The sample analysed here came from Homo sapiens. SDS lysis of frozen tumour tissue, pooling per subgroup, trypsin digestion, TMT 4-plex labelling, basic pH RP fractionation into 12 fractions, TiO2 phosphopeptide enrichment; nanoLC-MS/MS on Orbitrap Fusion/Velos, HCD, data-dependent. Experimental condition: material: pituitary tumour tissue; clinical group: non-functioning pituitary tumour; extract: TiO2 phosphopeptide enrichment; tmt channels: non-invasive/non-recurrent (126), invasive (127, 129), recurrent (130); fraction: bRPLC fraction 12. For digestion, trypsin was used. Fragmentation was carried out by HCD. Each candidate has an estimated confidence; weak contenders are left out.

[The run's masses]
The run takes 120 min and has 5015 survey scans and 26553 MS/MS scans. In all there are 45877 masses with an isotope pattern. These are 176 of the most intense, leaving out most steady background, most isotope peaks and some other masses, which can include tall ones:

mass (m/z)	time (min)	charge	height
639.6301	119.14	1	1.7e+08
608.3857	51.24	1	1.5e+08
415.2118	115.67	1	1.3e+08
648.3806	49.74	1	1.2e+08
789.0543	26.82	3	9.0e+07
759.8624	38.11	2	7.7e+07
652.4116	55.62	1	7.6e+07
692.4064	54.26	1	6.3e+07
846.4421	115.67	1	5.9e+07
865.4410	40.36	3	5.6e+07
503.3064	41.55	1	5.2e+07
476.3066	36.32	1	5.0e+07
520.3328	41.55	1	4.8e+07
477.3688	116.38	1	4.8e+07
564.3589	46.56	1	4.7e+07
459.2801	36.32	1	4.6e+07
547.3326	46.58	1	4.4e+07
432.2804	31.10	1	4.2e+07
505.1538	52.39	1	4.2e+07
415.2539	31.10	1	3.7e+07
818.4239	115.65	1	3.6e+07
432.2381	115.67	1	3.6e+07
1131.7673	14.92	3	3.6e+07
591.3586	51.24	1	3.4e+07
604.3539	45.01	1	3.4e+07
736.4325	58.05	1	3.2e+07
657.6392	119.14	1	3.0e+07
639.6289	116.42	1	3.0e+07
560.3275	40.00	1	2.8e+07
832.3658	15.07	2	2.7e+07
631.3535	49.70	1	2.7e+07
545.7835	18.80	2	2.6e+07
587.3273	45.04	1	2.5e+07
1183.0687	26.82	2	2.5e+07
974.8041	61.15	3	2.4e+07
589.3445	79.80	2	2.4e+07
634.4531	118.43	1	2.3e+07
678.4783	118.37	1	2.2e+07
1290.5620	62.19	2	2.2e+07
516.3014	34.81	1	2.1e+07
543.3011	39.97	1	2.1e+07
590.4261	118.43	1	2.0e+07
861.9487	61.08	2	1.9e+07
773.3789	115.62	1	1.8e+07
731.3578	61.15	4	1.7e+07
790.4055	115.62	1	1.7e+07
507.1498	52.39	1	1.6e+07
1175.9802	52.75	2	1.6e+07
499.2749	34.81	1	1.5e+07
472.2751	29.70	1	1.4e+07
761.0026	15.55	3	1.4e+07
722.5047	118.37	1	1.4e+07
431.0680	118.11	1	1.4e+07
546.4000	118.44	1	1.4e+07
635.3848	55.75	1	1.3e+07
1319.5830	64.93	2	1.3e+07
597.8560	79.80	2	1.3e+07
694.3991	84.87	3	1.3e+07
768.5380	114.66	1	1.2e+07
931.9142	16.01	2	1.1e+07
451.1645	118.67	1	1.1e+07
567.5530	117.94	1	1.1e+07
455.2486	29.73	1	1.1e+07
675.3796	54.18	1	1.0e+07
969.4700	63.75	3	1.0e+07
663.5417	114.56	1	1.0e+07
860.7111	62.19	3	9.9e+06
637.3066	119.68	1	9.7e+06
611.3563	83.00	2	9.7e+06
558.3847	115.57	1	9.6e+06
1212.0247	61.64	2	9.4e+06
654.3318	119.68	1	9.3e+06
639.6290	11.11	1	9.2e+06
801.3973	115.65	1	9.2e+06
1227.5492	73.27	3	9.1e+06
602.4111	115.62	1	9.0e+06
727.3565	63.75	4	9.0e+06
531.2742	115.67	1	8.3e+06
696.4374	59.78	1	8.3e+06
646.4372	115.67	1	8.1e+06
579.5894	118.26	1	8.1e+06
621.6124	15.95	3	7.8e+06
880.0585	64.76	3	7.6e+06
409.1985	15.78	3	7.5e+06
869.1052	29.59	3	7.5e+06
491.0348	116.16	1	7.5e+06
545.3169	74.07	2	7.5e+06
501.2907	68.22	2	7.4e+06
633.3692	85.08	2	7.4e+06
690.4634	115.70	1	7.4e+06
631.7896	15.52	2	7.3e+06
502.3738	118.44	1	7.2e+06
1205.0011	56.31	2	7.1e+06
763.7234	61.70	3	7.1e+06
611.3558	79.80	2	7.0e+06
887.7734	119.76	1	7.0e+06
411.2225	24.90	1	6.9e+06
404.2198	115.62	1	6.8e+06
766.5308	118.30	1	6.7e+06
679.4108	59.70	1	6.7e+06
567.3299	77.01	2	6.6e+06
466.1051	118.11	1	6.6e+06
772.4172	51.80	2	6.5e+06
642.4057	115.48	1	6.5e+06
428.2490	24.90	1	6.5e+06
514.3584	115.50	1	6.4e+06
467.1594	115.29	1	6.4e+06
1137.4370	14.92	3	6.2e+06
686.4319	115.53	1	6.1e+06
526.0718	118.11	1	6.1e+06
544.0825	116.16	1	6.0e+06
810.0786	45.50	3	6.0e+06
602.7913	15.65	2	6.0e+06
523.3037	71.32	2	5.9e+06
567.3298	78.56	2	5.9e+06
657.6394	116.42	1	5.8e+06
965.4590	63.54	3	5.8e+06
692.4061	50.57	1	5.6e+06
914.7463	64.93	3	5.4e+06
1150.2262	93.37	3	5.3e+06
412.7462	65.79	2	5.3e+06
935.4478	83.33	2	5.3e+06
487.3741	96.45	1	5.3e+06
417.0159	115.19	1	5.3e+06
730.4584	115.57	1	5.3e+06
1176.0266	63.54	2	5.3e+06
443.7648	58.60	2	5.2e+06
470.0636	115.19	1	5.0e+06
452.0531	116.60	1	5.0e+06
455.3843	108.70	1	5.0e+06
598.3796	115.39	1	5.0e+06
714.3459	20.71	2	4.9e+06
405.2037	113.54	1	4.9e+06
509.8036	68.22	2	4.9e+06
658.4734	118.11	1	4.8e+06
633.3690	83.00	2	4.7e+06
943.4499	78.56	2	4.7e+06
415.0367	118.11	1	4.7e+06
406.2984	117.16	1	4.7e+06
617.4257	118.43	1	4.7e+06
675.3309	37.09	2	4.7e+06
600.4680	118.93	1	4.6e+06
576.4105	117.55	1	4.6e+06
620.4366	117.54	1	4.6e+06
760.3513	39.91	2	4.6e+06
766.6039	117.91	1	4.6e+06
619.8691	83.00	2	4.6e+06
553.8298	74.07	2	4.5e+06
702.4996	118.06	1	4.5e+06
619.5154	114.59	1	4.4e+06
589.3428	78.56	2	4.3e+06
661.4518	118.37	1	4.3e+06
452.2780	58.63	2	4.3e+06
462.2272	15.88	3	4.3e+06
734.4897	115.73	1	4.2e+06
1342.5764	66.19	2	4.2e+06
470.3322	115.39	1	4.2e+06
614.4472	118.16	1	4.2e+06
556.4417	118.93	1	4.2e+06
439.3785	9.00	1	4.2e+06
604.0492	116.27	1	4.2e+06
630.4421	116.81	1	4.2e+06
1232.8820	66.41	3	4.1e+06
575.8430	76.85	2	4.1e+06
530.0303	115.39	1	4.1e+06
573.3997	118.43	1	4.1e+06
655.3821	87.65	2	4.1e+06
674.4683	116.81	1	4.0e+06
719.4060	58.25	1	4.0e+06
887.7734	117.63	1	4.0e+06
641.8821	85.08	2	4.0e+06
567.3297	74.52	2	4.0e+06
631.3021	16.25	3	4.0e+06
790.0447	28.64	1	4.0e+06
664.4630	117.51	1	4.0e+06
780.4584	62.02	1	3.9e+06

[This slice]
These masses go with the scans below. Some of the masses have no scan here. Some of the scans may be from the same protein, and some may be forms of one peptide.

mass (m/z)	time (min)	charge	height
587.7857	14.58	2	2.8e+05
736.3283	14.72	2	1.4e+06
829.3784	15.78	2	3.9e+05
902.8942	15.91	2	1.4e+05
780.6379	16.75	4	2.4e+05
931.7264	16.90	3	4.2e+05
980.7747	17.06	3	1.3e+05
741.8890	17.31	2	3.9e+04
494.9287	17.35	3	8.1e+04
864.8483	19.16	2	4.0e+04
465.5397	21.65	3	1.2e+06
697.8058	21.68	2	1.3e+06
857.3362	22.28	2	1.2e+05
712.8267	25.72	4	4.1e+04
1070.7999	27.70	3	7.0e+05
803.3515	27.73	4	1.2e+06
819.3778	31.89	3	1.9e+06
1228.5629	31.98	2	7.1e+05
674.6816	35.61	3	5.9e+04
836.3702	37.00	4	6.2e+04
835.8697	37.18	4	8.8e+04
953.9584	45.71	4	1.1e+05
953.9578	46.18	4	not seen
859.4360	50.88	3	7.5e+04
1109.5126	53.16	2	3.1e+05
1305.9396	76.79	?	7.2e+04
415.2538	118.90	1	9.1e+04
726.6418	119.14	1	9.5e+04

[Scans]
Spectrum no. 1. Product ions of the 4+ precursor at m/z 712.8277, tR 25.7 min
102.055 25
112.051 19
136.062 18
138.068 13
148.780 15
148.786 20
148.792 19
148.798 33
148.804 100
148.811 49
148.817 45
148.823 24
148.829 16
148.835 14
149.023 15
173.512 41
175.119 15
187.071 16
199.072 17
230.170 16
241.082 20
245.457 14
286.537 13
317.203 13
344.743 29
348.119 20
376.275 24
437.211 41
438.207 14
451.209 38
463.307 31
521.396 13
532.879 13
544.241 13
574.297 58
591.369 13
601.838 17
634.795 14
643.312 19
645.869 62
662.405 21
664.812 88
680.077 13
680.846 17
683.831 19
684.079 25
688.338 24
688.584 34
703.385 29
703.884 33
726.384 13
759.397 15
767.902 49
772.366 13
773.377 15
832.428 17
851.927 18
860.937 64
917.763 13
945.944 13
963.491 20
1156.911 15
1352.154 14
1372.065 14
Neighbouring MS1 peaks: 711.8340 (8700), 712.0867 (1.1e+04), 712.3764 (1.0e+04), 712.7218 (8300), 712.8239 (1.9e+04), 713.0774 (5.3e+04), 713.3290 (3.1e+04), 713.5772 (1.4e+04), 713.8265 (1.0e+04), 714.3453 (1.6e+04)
Assignments: y1 175.12, y3++ 344.74, y9++ 645.87, y10++ 703.39, y11++ 767.90, y12++ 832.43, y13++ 860.94, b1 317.20, b3 574.30, y8-NH3++ 601.84, y11-NH3++ 759.40, y13-H2O++ 851.93, b5-H3PO4 772.37, parent-H3PO4++++ 688.34, E immonium 102.06, intact tag 230.17, parent-H3PO4++++ M+1 688.58, y10++ M+1 703.88
Candidate: (tmt)-SQEES(ph)EEGEEDATSEVDK(tmt)RR, 99%
From: Secretogranin-1 (CHGB, P05060)

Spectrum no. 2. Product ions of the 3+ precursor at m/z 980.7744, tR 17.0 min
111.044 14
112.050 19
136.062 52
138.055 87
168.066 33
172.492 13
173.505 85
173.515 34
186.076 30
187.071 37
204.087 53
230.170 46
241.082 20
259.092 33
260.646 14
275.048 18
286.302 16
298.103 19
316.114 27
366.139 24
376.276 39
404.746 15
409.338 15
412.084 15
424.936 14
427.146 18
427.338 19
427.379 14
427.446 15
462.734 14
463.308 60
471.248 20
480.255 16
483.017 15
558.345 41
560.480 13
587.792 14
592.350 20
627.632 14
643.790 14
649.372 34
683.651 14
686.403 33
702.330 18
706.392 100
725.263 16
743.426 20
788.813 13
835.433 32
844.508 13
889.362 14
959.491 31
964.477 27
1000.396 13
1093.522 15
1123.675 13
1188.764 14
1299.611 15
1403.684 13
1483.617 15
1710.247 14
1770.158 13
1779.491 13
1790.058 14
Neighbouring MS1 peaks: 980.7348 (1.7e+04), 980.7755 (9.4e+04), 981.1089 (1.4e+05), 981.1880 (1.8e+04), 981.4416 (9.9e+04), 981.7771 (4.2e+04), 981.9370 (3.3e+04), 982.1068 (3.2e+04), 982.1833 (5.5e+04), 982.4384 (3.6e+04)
Assignments: y1 376.28, y2 463.31, y3 592.35, y4 649.37, y5 706.39, y6 835.43, y7 964.48, y8 1093.52, b3 558.35, b4 686.40, b5 743.43, b7 959.49, b7++ 480.26, b11++ 702.33, b7-H2O++ 471.25, internal EEG-H2O 298.10, internal EEG 316.11, intact tag 230.17
Candidate: K(tmt)AEQGSEEEGEGEEEEEEGGESK(tmt), 95%
From: ATP-binding cassette sub-family F member 1 (ABCF1, Q8NE71)

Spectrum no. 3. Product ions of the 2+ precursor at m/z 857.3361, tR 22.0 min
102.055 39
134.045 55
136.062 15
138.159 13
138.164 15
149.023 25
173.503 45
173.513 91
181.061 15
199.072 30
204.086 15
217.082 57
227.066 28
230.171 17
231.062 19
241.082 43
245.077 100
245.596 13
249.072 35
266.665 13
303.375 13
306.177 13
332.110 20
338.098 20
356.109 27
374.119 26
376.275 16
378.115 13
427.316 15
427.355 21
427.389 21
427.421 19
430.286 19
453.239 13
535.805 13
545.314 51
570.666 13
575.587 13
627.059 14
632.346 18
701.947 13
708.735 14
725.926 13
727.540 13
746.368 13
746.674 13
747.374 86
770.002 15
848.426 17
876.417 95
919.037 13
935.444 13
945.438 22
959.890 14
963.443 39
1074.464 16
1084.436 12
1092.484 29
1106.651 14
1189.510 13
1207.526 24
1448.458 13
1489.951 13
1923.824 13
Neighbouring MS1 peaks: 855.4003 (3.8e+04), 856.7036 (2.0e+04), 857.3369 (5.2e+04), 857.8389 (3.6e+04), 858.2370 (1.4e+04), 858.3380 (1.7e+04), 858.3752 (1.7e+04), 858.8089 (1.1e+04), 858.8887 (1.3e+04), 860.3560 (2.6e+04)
Assignments: y1 134.05, y2 249.07, y3 378.12, b2 430.29, b3 545.31, b4 632.35, b5 747.37, b6 876.42, b7 963.44, b8 1092.48, b9 1207.53, y2-H2O 231.06, b7-H2O 945.44, b9-H2O 1189.51, a6 848.43, internal SDE 332.11, internal EDE-H2O 356.11, internal EDE 374.12, E immonium 102.06, intact tag 230.17
Candidate: (tmt)-SLDSDESEDEEDD, 99%
From: 28 kDa heat- and acid-stable phosphoprotein (PDAP1, Q13442)

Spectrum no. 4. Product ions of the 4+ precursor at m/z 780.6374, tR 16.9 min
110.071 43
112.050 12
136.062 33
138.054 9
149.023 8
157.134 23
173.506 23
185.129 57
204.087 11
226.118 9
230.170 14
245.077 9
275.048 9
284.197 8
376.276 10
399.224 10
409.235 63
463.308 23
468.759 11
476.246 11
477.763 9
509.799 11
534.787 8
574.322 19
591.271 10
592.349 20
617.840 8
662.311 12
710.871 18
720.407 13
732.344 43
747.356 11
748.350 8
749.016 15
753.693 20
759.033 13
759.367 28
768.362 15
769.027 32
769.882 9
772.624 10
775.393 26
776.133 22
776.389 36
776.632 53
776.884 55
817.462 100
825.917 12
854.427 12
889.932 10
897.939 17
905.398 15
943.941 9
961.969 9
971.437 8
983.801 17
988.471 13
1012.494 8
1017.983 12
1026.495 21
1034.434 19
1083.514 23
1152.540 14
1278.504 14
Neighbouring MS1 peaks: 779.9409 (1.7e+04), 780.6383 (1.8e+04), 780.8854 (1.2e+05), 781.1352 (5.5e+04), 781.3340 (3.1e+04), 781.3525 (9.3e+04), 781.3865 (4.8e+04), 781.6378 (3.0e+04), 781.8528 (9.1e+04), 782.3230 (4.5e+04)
Assignments: y1 376.28, y2 463.31, y3 592.35, y4 720.41, y5 817.46, y5++ 409.24, y6++ 477.76, y7++ 534.79, b5++ 509.80, b6++ 574.32, b7++ 617.84, b9++ 710.87, b10++ 775.39, b11++ 825.92, b12++ 854.43, b13++ 897.94, b14++ 961.97, b15++ 1026.50, b16++ 1083.51, b17+++ 768.36, y6-H2O++ 468.76, y12-H2O++ 776.88, b15-NH3++ 1017.98, parent-H2O++++ 776.13, parent-NH3++++ 776.39, internal PQ 226.12, H immonium 110.07, intact tag 230.17
Candidate: (tmt)-EK(tmt)SSQESGEETGSQENHPQESK(tmt), 99%
From: Secretogranin-1 (CHGB, P05060)

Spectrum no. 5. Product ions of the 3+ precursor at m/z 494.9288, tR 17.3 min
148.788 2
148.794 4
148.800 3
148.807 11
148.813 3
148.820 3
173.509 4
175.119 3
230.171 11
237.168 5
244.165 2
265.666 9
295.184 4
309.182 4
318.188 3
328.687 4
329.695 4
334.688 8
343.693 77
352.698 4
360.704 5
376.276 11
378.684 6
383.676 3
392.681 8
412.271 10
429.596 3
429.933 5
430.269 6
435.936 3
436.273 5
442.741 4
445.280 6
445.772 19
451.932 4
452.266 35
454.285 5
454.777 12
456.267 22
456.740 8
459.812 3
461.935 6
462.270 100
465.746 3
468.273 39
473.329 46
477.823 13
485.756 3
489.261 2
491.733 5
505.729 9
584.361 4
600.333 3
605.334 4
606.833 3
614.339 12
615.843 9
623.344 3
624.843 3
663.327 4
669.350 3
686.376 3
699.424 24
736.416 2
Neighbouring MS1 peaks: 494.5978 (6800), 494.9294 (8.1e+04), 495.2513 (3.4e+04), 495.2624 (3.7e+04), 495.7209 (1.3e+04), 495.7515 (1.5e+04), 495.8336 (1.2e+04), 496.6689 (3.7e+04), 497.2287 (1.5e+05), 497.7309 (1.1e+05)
Assignments: y1 376.28, y2 473.33, y2++ 237.17, y4 699.42, b3++ 265.67, b4++ 309.18, b5++ 392.68, b7++ 505.73, y3-H2O 584.36, b4-NH3 600.33, b5-H3PO4 686.38, b5-H3PO4++ 343.69, b5-H2O++ 383.68, b7-H3PO4++ 456.74, parent-H3PO4+++ 462.27, intact tag 230.17
Candidate: (tmt)-GSRSS(ph)PEPK(tmt), 95%
From: Serine/arginine repetitive matrix protein 2 (SRRM2, Q9UQ35)

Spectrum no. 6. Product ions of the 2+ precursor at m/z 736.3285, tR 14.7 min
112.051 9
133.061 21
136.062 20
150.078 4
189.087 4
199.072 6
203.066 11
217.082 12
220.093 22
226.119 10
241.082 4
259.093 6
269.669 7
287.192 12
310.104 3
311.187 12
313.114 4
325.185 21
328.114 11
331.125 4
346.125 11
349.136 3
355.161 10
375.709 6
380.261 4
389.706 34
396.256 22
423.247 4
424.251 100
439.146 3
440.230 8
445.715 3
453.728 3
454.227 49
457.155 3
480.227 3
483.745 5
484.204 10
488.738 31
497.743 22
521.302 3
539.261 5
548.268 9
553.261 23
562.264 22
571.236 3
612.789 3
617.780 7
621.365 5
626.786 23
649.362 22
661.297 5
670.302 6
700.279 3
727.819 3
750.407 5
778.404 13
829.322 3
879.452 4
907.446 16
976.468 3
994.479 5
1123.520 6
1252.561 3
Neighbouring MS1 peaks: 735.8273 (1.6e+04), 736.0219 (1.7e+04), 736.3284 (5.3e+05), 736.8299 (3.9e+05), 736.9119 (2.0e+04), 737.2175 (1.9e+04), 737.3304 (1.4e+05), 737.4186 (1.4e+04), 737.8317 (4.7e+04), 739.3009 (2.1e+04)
Assignments: y1 133.06, y2 220.09, y3 349.14, b1 287.19, b2 424.25, b3 521.30, b4 649.36, b5 778.40, b5++ 389.71, b6 907.45, b6++ 454.23, b7 994.48, b7++ 497.74, b8 1123.52, b8++ 562.26, b9 1252.56, b9++ 626.79, b10++ 670.30, y2-NH3 203.07, y3-H2O 331.13, b6-NH3++ 445.72, b7-H2O 976.47, b7-H2O++ 488.74, b8-H2O++ 553.26, b9-H2O++ 617.78, b10-H2O++ 661.30, a2 396.26, a4 621.37, a5 750.41, a6 879.45, parent-NH3++ 727.82, internal ES-CO 189.09, internal ES-H2O 199.07, internal ES 217.08, internal PQ 226.12, internal EE-H2O 241.08, internal EE 259.09, internal EES-H2O 328.11, internal EES 346.13, internal PQE 355.16, internal PQEE 484.20, internal PQEES 571.24, internal PQEESE 700.28
Candidate: (tmt)-GHPQEESEESN, 99%
From: Secretogranin-1 (CHGB, P05060)

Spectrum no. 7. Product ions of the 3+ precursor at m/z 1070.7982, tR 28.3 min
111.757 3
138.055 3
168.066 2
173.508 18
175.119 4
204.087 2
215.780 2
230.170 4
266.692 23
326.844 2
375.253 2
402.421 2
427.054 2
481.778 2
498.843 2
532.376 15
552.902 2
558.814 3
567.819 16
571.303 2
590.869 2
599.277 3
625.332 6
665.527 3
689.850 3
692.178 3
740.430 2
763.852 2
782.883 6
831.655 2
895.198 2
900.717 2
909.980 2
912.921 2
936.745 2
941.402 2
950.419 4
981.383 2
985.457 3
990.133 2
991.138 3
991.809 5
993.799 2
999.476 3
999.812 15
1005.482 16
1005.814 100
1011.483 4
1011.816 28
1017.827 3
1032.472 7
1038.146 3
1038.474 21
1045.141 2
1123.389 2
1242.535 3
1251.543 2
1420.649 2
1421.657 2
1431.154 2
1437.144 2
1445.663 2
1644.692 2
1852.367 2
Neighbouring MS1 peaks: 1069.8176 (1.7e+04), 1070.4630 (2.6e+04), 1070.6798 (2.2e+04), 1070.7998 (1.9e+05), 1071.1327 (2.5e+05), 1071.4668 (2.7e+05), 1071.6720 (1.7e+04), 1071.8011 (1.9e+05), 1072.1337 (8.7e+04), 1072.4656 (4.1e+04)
Assignments: y1 175.12, y2 532.38, y2++ 266.69, y6++ 481.78, y8++ 567.82, y9++ 625.33, y10++ 689.85, y12++ 782.88, b14++ 981.38, y8-H2O++ 558.81, parent-H3PO4+++ 1038.15, intact tag 230.17
Candidate: (tmt)-GQPRS(ph)QEES(ph)EEGEEDATSEVDK(tmt)R, 75%; (tmt)-GQPRSQEES(ph)EEGEEDAT(ph)SEVDK(tmt)R, 5%
From: Secretogranin-1 (CHGB, P05060), if the peptide is right

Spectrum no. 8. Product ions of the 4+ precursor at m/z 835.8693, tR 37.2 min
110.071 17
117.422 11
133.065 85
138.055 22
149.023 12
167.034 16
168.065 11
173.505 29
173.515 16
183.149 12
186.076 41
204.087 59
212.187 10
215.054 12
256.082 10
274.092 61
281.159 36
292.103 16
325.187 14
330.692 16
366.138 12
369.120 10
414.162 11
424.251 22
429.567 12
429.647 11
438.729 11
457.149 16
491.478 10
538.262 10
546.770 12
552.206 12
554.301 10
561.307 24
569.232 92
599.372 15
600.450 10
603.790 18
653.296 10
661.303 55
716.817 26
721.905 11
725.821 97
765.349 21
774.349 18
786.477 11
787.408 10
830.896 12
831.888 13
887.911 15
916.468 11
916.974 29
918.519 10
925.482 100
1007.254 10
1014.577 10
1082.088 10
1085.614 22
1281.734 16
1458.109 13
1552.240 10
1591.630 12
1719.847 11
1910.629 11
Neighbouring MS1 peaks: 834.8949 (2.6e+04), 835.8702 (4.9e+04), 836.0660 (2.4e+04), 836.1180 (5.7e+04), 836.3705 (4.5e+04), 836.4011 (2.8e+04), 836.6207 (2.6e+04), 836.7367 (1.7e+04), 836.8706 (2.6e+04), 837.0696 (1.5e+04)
Assignments: y4 554.30, b2 424.25, b3 561.31, b3++ 281.16, b4++ 330.69, b6++ 438.73, b8++ 546.77, b9++ 603.79, b10++ 661.30, b11++ 725.82, b12++ 774.35, b13++ 830.90, b14++ 887.91, b11-H2O++ 716.82, b12-H2O++ 765.35, internal PLN 325.19, H immonium 110.07
Candidate: (tmt)-GHHVTDSENDEPLNLNAS(ph)DSESEELHR, 40%; (tmt)-GHHVTDSENDEPLNLNASDS(ph)ESEELHR, 25%; (tmt)-GHHVTDSENDEPLNLNASDSES(ph)EELHR, 20%
From: Protein IWS1 homolog (IWS1, Q96ST2)

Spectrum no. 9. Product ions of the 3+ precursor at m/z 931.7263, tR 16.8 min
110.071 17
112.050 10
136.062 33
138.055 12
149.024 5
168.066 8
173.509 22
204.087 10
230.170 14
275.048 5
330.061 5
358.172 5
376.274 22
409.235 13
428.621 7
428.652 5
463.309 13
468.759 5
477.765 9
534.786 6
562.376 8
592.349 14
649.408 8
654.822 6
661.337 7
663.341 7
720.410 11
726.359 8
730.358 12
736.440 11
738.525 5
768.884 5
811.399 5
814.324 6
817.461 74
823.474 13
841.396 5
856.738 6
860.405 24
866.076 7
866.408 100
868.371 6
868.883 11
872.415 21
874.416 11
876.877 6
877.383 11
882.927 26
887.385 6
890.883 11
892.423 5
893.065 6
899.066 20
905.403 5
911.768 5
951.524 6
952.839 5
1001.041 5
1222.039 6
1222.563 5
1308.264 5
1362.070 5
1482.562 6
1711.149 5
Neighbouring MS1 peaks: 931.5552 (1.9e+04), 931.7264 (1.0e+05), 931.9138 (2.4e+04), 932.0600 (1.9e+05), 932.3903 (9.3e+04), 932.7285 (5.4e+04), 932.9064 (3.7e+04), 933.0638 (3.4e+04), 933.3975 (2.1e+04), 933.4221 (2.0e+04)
Relative to scan 4, this peptide measures about 326.36 Da lighter. The peaks in common include that scan's y1, y2, y3, y4, y5, y5++, y6++ and y7++.
Assignments: y1 376.27, y2 463.31, y3 592.35, y4 720.41, y5 817.46, y5++ 409.24, y6++ 477.77, y7++ 534.79, y9++ 663.34, b4 661.34, y6-H2O++ 468.76, y9-NH3++ 654.82, y11-H3PO4++ 726.36, y13-H3PO4++ 841.40, b5-H3PO4 730.36, parent-H3PO4+++ 899.07, H immonium 110.07, intact tag 230.17
Candidate: (tmt)-SSQES(ph)GEETGS(ph)QENHPQESK(tmt), 85%; (tmt)-SSQESGEET(ph)GS(ph)QENHPQESK(tmt), 5%; (tmt)-SSQES(ph)GEET(ph)GSQENHPQESK(tmt), 5%
From: Secretogranin-1 (CHGB, P05060)

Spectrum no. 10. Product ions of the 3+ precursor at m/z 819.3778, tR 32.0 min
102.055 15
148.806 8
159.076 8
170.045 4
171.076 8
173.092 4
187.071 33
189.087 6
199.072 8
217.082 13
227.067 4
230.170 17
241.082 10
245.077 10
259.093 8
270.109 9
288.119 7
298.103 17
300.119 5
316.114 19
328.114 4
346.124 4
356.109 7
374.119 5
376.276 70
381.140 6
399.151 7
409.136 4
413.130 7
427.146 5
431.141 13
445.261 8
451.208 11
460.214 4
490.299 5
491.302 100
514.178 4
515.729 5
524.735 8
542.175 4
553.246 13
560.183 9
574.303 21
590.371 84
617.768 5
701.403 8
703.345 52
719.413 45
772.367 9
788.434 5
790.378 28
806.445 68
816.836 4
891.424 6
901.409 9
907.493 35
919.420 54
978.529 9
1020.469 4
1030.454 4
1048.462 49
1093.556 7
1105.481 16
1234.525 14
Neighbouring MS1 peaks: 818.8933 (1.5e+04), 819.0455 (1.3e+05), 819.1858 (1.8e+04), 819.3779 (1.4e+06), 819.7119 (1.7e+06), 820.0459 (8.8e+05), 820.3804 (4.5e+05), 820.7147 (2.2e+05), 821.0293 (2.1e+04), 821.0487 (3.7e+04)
Assignments: y1 376.28, y2 491.30, y3 590.37, y4 719.41, y5 806.45, y6 907.49, y7 978.53, y8 1093.56, b2 445.26, b3 574.30, b4 703.35, b5 790.38, b6 919.42, b7 1048.46, b8 1105.48, b9 1234.53, y4-H2O 701.40, y5-H2O 788.43, b5-H2O 772.37, b6-H2O 901.41, b7-H2O 1030.45, a6 891.42, a7 1020.47, internal EG-CO 159.08, internal TS-H2O 171.08, internal AT 173.09, internal EG 187.07, internal TS 189.09, internal ES-H2O 199.07, internal ES 217.08, internal ED-H2O 227.07, internal EE-H2O 241.08, internal ED 245.08, internal EE 259.09, internal DAT-H2O 270.11, internal DAT 288.12, internal EEG-H2O 298.10, internal EEG 316.11, internal EES-H2O 328.11, internal EES 346.12, internal EED-H2O 356.11, internal EED 374.12, internal GEED 431.14, E immonium 102.06, intact tag 230.17
Candidate: (tmt)-SQEESEEGEEDATSEVDK(tmt), 99%
From: Secretogranin-1 (CHGB, P05060)

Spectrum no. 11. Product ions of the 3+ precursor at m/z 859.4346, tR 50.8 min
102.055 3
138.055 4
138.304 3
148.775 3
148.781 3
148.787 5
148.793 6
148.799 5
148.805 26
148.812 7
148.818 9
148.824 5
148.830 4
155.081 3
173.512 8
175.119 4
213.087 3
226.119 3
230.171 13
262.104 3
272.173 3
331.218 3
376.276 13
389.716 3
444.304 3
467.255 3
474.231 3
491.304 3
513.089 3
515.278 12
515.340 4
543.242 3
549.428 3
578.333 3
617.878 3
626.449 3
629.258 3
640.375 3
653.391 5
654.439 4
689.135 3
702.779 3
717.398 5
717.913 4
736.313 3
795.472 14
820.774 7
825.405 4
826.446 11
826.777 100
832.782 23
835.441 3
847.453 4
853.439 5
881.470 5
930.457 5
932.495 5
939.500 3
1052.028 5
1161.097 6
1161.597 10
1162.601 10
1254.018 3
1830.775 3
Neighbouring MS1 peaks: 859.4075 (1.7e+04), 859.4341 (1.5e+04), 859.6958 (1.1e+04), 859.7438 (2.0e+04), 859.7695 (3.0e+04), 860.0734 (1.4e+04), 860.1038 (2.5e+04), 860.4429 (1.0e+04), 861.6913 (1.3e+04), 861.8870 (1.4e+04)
Assignments: y1 376.28, y2 491.30, y3 578.33, y7++ 617.88, y8++ 653.39, y9++ 717.91, y12++ 930.46, b1 331.22, b2 444.30, b3 515.34, b5 717.40, y12-H3PO4++ 881.47, b16-H3PO4++ 1052.03, parent-H3PO4+++ 826.78, parent-H2O+++ 853.44, E immonium 102.06, intact tag 230.17
Candidate: (tmt)-TIASDS(ph)EEEAGK(tmt)ELSDK(tmt), 99%
From: Protein IWS1 homolog (IWS1, Q96ST2)

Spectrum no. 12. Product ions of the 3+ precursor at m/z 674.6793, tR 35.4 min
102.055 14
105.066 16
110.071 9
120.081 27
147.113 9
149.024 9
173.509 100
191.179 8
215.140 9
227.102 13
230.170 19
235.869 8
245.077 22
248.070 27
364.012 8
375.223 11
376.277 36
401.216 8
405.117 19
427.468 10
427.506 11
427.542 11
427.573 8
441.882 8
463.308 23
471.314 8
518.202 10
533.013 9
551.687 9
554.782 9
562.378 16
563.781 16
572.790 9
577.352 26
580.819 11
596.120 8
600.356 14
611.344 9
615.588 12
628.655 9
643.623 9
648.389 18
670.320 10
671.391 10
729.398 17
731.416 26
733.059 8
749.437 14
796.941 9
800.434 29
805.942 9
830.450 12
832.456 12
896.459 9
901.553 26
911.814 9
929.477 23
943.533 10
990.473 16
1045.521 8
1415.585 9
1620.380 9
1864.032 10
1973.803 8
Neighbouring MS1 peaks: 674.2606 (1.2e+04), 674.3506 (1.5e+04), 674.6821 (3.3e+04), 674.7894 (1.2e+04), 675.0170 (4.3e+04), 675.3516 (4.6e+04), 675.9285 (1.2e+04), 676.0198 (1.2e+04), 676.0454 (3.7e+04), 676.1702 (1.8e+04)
Assignments: y1 376.28, y2 463.31, y3 577.35, y4 648.39, y5 749.44, y5++ 375.22, b2 471.31, b3 600.36, b4 671.39, b5 800.43, b6 929.48, E immonium 102.06, intact tag 230.17
Candidate: (tmt)-LQEAEENTETANSK(tmt), 90%
From: Myosin-13 (MYH13, Q9UKX3)

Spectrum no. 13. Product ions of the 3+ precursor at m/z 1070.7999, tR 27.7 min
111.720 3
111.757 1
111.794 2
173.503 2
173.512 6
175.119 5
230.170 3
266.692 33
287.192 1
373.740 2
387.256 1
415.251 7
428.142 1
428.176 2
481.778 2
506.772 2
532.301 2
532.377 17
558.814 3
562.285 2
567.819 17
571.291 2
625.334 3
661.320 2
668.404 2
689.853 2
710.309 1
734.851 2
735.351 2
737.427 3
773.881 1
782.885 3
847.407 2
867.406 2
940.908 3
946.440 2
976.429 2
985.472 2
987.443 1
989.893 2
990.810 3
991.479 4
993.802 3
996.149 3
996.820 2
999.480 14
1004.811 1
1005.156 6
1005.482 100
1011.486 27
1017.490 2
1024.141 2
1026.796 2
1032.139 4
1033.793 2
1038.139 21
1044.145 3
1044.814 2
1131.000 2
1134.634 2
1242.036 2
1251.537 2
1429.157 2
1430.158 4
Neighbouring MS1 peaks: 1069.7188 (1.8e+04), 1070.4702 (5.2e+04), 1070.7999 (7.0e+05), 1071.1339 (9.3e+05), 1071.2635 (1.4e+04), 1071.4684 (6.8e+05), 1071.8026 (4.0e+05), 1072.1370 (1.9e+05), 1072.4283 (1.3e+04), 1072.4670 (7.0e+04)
Assignments: y1 175.12, y2 532.38, y2++ 266.69, y4++ 373.74, y6++ 481.78, y7++ 532.30, y8 1134.63, y8++ 567.82, y9++ 625.33, y10++ 689.85, y12++ 782.89, y13++ 847.41, b1 287.19, b2 415.25, b4 668.40, y8-H2O++ 558.81, y12-H2O++ 773.88, b5-H3PO4 737.43, b6-NH3 946.44, b8-H3PO4++ 562.29, b10-H3PO4++ 710.31, b15-H3PO4++ 989.89, a2 387.26, parent-H3PO4+++ 1038.14, intact tag 230.17
Candidate: (tmt)-GQPRS(ph)QEES(ph)EEGEEDATSEVDK(tmt)R, 99%
From: Secretogranin-1 (CHGB, P05060)

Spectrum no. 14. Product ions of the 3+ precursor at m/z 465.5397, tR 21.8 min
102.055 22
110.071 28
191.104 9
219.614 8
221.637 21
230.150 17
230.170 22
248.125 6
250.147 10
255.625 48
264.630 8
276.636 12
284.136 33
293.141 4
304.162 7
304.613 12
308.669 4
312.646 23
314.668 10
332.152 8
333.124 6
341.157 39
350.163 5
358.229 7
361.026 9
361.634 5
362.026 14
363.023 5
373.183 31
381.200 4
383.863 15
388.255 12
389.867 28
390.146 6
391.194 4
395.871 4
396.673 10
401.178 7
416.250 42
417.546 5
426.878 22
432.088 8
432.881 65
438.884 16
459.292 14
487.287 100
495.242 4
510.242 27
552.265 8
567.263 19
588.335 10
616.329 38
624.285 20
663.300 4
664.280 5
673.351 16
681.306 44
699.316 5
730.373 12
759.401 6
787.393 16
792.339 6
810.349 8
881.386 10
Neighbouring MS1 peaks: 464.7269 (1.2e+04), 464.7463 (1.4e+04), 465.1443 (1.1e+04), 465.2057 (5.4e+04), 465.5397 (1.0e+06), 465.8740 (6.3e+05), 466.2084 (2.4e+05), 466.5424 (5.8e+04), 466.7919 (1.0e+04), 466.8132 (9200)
Assignments: y2 304.16, y4++ 304.61, y5++ 333.12, y6++ 361.63, y7++ 390.15, b1 416.25, b2 487.29, b3 616.33, b4 673.35, b5 730.37, b6 787.39, b9++ 624.29, y3-H3PO4 373.18, y4-H3PO4 510.24, y4-H3PO4++ 255.63, y5-H3PO4 567.26, y5-H3PO4++ 284.14, y6-H3PO4++ 312.65, y7-H3PO4 681.31, y7-H3PO4++ 341.16, y8-H3PO4 810.35, y9-H3PO4 881.39, a1 388.26, a2 459.29, a3 588.34, a6 759.40, parent-H3PO4+++ 432.88, E immonium 102.06, H immonium 110.07, intact tag 230.17
Candidate: (tmt)-WAEGGGHS(ph)RE, 99%
From: Secretogranin-1 (CHGB, P05060)

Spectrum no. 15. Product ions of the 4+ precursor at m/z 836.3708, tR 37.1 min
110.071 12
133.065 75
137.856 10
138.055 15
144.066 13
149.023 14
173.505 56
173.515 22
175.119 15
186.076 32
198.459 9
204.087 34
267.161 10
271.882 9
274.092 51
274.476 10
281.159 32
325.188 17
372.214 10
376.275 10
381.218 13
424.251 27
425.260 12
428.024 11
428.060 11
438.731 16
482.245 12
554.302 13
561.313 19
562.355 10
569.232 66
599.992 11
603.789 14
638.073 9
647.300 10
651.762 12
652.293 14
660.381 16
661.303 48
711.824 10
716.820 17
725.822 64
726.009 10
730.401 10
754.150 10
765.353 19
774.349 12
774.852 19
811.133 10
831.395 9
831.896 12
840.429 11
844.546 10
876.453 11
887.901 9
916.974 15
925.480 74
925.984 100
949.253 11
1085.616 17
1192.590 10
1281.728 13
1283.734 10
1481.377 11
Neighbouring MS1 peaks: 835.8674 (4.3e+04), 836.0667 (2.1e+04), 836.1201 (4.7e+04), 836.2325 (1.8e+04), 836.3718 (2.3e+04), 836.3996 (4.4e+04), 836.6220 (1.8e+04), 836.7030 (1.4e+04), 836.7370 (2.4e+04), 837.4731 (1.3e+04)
Assignments: y1 175.12, y3 425.26, y4 554.30, b2 424.25, b3 561.31, b3++ 281.16, b4 660.38, b5++ 381.22, b6 876.45, b6++ 438.73, b7++ 482.25, b9++ 603.79, b10++ 661.30, b11++ 725.82, b12++ 774.35, b14++ 887.90, b5-H2O++ 372.21, b10-H2O++ 652.29, b11-H2O++ 716.82, b12-H2O++ 765.35, internal PLN 325.19, H immonium 110.07, b12++ M+1 774.85
Candidate: (tmt)-GHHVTDSENDEPLNLNAS(ph)DSESEELHR with an M+2 precursor, 45%; (tmt)-GHHVTDSENDEPLNLNASDS(ph)ESEELHR with an M+2 precursor, 30%; (tmt)-GHHVTDSENDEPLNLNASDSES(ph)EELHR with an M+2 precursor, 25%
From: Protein IWS1 homolog (IWS1, Q96ST2)

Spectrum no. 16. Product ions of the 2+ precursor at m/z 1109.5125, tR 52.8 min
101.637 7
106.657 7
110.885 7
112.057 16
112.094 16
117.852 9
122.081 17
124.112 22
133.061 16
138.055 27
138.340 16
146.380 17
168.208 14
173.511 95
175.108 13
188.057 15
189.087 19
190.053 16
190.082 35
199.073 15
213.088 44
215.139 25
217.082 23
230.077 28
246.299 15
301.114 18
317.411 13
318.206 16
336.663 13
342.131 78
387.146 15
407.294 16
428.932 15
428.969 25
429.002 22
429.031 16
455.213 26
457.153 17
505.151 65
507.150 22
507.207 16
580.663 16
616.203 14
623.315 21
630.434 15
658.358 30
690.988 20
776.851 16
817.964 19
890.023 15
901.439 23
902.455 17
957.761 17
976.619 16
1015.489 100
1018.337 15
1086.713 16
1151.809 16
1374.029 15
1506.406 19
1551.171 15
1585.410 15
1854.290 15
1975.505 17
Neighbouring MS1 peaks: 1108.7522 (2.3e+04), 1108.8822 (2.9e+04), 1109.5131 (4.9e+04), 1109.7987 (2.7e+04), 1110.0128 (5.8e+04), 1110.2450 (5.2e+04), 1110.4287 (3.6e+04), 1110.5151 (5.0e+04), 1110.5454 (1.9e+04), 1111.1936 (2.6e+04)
Assignments: y1 133.06, y2 190.08, y5 507.21, b4 658.36, b7 901.44, b8 1015.49, y3-H2O 301.11
Candidate: (tmt)-AIEDEGGNPDEIEITSEGN, 75%
From: Scaffold attachment factor B1 (SAFB, Q15424), if the peptide is right

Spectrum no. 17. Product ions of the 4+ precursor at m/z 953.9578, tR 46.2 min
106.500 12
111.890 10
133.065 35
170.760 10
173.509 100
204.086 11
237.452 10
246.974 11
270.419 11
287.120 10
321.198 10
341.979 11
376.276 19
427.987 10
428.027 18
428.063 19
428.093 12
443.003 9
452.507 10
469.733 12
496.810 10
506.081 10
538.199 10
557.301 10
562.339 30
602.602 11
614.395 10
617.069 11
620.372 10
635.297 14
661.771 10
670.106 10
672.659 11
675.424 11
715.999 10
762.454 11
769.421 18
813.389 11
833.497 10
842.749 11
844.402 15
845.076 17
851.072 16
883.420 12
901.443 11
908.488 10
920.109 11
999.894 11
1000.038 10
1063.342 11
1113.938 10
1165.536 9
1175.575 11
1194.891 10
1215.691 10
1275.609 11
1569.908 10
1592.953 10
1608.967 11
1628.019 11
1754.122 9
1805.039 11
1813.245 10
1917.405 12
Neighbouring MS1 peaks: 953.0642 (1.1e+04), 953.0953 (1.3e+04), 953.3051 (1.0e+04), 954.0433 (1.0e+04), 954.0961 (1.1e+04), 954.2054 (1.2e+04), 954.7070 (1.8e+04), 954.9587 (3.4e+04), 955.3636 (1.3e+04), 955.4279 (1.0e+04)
Assignments: y1 376.28, y3 562.34, y4 675.42, y5 762.45, y6 833.50, b11++ 769.42, b20-NH3++ 1275.61
Candidate: (tmt)-GGSLPSEEK(tmt)GHPQEESEESNVS(ph)M(ox)ASLGEK(tmt), 20%; (tmt)-GGSLPSEEK(tmt)GHPQEES(ph)EESNVSM(ox)ASLGEK(tmt), 20%; (tmt)-GGSLPSEEK(tmt)GHPQEESEES(ph)NVSM(ox)ASLGEK(tmt), 15%
From: Secretogranin-1 (CHGB, P05060), if the peptide is right

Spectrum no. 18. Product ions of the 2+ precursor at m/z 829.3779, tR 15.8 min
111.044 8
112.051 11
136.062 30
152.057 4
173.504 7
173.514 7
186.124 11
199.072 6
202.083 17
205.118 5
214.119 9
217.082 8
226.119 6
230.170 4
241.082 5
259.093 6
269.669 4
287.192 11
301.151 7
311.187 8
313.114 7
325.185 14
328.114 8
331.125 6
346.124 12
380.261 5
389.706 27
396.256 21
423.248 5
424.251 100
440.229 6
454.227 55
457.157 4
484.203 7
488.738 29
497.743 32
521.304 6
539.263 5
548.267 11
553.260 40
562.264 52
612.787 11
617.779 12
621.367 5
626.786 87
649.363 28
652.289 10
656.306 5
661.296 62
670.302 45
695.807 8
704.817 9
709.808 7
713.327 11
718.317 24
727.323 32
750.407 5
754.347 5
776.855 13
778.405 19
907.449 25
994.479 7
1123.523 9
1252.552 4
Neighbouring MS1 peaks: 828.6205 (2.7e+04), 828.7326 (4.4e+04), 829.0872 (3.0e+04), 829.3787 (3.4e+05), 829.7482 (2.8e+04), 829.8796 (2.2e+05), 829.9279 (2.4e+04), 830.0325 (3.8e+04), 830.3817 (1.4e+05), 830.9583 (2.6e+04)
Compared with scan 6, the neutral mass is about 186.10 Da heavier. The peaks in common include that scan's b6, b6++, b7, b7++, b8, b8++, b9++ and b10++.
Assignments: y2 205.12, b1 287.19, b2 424.25, b3 521.30, b4 649.36, b5 778.41, b6 907.45, b6++ 454.23, b7 994.48, b7++ 497.74, b8 1123.52, b8++ 562.26, b9++ 626.79, b10++ 670.30, b11++ 727.32, b12++ 776.86, y3-H2O 301.15, b7-H2O++ 488.74, b8-H2O++ 553.26, b9-H2O++ 617.78, b10-H2O++ 661.30, b11-H2O++ 718.32, a2 396.26, a4 621.37, a5 750.41, internal NV-CO 186.12, internal ES-H2O 199.07, internal SN 202.08, internal NV 214.12, internal ES 217.08, internal PQ 226.12, internal EE-H2O 241.08, internal EE 259.09, internal ESN-H2O 313.11, internal EES-H2O 328.11, internal ESN 331.13, internal EES 346.12, internal PQEE 484.20, intact tag 230.17
Candidate: (tmt)-GHPQEESEESNVS, 99%
From: Secretogranin-1 (CHGB, P05060)

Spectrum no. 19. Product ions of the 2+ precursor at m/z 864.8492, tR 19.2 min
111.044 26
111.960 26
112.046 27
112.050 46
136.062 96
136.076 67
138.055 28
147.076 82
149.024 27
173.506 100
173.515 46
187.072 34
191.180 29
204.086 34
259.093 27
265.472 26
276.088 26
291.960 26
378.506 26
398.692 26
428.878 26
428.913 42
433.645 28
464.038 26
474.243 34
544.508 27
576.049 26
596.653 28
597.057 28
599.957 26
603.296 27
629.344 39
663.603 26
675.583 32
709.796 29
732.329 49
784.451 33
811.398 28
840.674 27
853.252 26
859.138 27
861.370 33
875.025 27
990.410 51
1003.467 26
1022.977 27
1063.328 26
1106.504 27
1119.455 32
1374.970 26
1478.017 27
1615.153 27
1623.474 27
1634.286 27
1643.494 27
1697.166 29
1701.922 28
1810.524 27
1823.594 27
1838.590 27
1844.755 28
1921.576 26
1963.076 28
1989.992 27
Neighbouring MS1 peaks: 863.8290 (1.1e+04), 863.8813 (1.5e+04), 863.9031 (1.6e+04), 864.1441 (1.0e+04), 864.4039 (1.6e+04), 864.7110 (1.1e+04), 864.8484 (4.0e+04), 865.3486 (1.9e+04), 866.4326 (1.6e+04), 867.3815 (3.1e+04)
Assignments: y1 147.08, b2 474.24, b4 732.33, b5 861.37, b6 990.41, b7 1119.46, Y immonium 136.08
Candidate: (tmt)-EDEEEEEGENYQ, 99%
From: Secretogranin-1 (CHGB, P05060)

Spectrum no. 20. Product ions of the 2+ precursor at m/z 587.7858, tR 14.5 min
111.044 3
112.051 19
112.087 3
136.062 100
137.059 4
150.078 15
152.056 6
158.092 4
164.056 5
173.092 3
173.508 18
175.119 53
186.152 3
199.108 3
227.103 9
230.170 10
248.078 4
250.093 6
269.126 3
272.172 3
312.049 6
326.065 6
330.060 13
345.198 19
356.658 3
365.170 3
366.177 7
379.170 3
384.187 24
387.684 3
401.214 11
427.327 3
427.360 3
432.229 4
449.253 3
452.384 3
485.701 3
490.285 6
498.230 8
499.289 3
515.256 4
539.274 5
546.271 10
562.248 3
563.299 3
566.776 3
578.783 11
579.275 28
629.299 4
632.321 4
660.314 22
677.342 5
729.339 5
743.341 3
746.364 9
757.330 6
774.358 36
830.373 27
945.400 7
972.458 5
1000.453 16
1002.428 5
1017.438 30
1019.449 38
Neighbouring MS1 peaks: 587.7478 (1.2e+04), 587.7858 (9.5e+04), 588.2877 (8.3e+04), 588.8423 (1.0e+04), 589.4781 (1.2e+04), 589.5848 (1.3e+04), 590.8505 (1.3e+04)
Assignments: y1 175.12, y3 401.21, y4 515.26, y5 629.30, y6 743.34, y7 830.37, b1 345.20, b2 432.23, b3 546.27, b4 660.31, b5 774.36, b7 1000.45, y1-NH3 158.09, y3-NH3 384.19, y4-NH3 498.23, b5-NH3 757.33, a4 632.32, a5 746.36, a7 972.46, parent-H2O++ 578.78, parent-NH3++ 579.28, internal PE-CO 199.11, internal PE 227.10, R-NH3 immonium 112.09, intact tag 230.17
Candidate: (tmt)-DSNNNPER, 99%
From: Clathrin heavy chain 1 (CLTC, Q00610)

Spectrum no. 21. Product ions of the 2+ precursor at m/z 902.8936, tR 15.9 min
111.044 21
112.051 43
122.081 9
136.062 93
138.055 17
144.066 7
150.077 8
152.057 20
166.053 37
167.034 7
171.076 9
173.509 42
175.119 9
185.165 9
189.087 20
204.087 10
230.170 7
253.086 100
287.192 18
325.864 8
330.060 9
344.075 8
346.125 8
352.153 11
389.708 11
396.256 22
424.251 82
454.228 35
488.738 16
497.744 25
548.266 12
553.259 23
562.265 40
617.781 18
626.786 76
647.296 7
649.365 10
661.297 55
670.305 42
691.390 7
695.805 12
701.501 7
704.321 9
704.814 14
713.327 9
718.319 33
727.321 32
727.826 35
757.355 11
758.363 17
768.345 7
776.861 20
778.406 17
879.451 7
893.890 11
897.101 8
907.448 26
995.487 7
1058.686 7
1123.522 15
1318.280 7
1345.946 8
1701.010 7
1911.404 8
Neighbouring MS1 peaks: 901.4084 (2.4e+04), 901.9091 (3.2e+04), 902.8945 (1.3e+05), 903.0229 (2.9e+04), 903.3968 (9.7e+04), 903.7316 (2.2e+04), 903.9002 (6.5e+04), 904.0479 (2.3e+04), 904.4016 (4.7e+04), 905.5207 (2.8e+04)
Compared with scan 18, this peptide measures about 147.03 Da heavier. Shared peaks include that scan's b6, b7++, b8, b8++, b9++, b10++, b11++ and b12++. Moved by the same mass: scan 18's y2 to 352.15 (y3 here).
Assignments: y1 166.05, y2 253.09, y3 352.15, b1 287.19, b2 424.25, b4 649.37, b5 778.41, b6 907.45, b7++ 497.74, b8 1123.52, b8++ 562.27, b9++ 626.79, b10++ 670.31, b11++ 727.32, b12++ 776.86, y2-CH4SO 189.09, b7-H2O++ 488.74, b8-H2O++ 553.26, b9-H2O++ 617.78, b10-H2O++ 661.30, b11-H2O++ 718.32, b12-NH3++ 768.35, a2 396.26, a6 879.45, parent-H2O++ 893.89, internal EES 346.13, intact tag 230.17, b11++ M+1 727.83
Candidate: (tmt)-GHPQEESEESNVSM(ox), 99%
From: Secretogranin-1 (CHGB, P05060)

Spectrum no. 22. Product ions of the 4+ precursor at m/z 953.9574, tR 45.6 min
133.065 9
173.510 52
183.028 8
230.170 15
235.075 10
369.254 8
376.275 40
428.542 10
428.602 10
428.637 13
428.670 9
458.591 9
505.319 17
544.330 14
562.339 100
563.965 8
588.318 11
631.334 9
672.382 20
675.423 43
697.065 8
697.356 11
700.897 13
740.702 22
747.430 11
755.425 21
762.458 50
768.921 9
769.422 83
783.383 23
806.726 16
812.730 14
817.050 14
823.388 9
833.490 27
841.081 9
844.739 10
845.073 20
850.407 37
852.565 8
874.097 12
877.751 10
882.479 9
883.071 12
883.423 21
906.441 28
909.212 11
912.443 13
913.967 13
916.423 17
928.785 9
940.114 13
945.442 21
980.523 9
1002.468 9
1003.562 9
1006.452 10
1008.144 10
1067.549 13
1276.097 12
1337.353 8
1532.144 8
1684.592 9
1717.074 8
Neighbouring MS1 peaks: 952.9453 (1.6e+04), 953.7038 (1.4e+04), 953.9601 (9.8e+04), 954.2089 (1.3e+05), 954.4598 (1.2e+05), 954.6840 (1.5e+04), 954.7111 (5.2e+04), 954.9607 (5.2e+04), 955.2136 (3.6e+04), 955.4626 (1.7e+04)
Assignments: y1 376.28, y2 505.32, y3 562.34, y4 675.42, y5 762.46, y6 833.49, y7 980.52, y8 1067.55, b4 544.33, b9++ 672.38, b10++ 700.90, b11++ 769.42, b13+++ 588.32, b14+++ 631.33, b20+++ 883.07, y8-CH4SO 1003.56, y15-H3PO4++ 912.44, internal SM(ox) 235.08, intact tag 230.17
Candidate: (tmt)-GGSLPSEEK(tmt)GHPQEES(ph)EESNVSM(ox)ASLGEK(tmt), 50%; (tmt)-GGSLPSEEK(tmt)GHPQEESEES(ph)NVSM(ox)ASLGEK(tmt), 45%; (tmt)-GGSLPSEEK(tmt)GHPQEESEESNVS(ph)M(ox)ASLGEK(tmt), 5%
From: Secretogranin-1 (CHGB, P05060)

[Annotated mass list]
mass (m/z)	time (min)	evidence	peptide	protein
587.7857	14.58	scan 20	(tmt)-DSNNNPER	CLTC
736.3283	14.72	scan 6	(tmt)-GHPQEESEESN	CHGB
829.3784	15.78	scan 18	(tmt)-GHPQEESEESNVS	CHGB
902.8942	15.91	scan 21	(tmt)-GHPQEESEESNVSM(ox)	CHGB
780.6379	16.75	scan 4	(tmt)-EK(tmt)SSQESGEETGSQENHPQESK(tmt)	CHGB
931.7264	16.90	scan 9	(tmt)-SSQES(ph)GEETGS(ph)QENHPQESK(tmt) (site uncertain)	CHGB
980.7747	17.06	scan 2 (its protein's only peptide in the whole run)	K(tmt)AEQGSEEEGEGEEEEEEGGESK(tmt)	ABCF1 (rests on one peptide)
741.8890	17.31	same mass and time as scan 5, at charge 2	(tmt)-GSRSS(ph)PEPK(tmt)	SRRM2
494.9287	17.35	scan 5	(tmt)-GSRSS(ph)PEPK(tmt)	SRRM2
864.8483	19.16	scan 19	(tmt)-EDEEEEEGENYQ	CHGB
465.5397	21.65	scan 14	(tmt)-WAEGGGHS(ph)RE	CHGB
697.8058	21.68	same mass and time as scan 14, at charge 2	(tmt)-WAEGGGHS(ph)RE	CHGB
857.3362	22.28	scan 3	(tmt)-SLDSDESEDEEDD	PDAP1
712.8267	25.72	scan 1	(tmt)-SQEES(ph)EEGEEDATSEVDK(tmt)RR	CHGB
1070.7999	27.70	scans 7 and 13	(tmt)-GQPRS(ph)QEES(ph)EEGEEDATSEVDK(tmt)R	CHGB
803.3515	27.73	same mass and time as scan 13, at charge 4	(tmt)-GQPRS(ph)QEES(ph)EEGEEDATSEVDK(tmt)R	CHGB
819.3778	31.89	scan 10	(tmt)-SQEESEEGEEDATSEVDK(tmt)	CHGB
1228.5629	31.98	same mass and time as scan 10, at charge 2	(tmt)-SQEESEEGEEDATSEVDK(tmt)	CHGB
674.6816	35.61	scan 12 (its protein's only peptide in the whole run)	(tmt)-LQEAEENTETANSK(tmt)	MYH13 (rests on one peptide)
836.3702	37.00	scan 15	(tmt)-GHHVTDSENDEPLNLNAS(ph)DSESEELHR with an M+2 precursor (site uncertain)	IWS1
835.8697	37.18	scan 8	(tmt)-GHHVTDSENDEPLNLNAS(ph)DSESEELHR (site uncertain)	IWS1
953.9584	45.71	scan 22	(tmt)-GGSLPSEEK(tmt)GHPQEES(ph)EESNVSM(ox)ASLGEK(tmt) (site uncertain)	CHGB
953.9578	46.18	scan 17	(tmt)-GGSLPSEEK(tmt)GHPQEESEESNVS(ph)M(ox)ASLGEK(tmt) (only a guess)	CHGB, if the peptide is right
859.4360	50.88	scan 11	(tmt)-TIASDS(ph)EEEAGK(tmt)ELSDK(tmt)	IWS1
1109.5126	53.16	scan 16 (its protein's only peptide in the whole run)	(tmt)-AIEDEGGNPDEIEITSEGN (uncertain)	SAFB, if the peptide is right (rests on one peptide)
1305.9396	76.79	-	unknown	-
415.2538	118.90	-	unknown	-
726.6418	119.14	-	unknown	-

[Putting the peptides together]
- Scans 1, 4, 6, 9, 10, 13, 14, 18, 19, 21 and 22: 11 peptides of Secretogranin-1 (CHGB, P05060). These scans cover residues 123-132, 163-174, 233-278 and 296-324 of its 677 residues. Scans 7 and 17 may belong here too.
- Scans 8, 11 and 15: 2 peptides of Protein IWS1 homolog (IWS1, Q96ST2). These scans cover residues 63-89 and 435-451 of its 819 residues.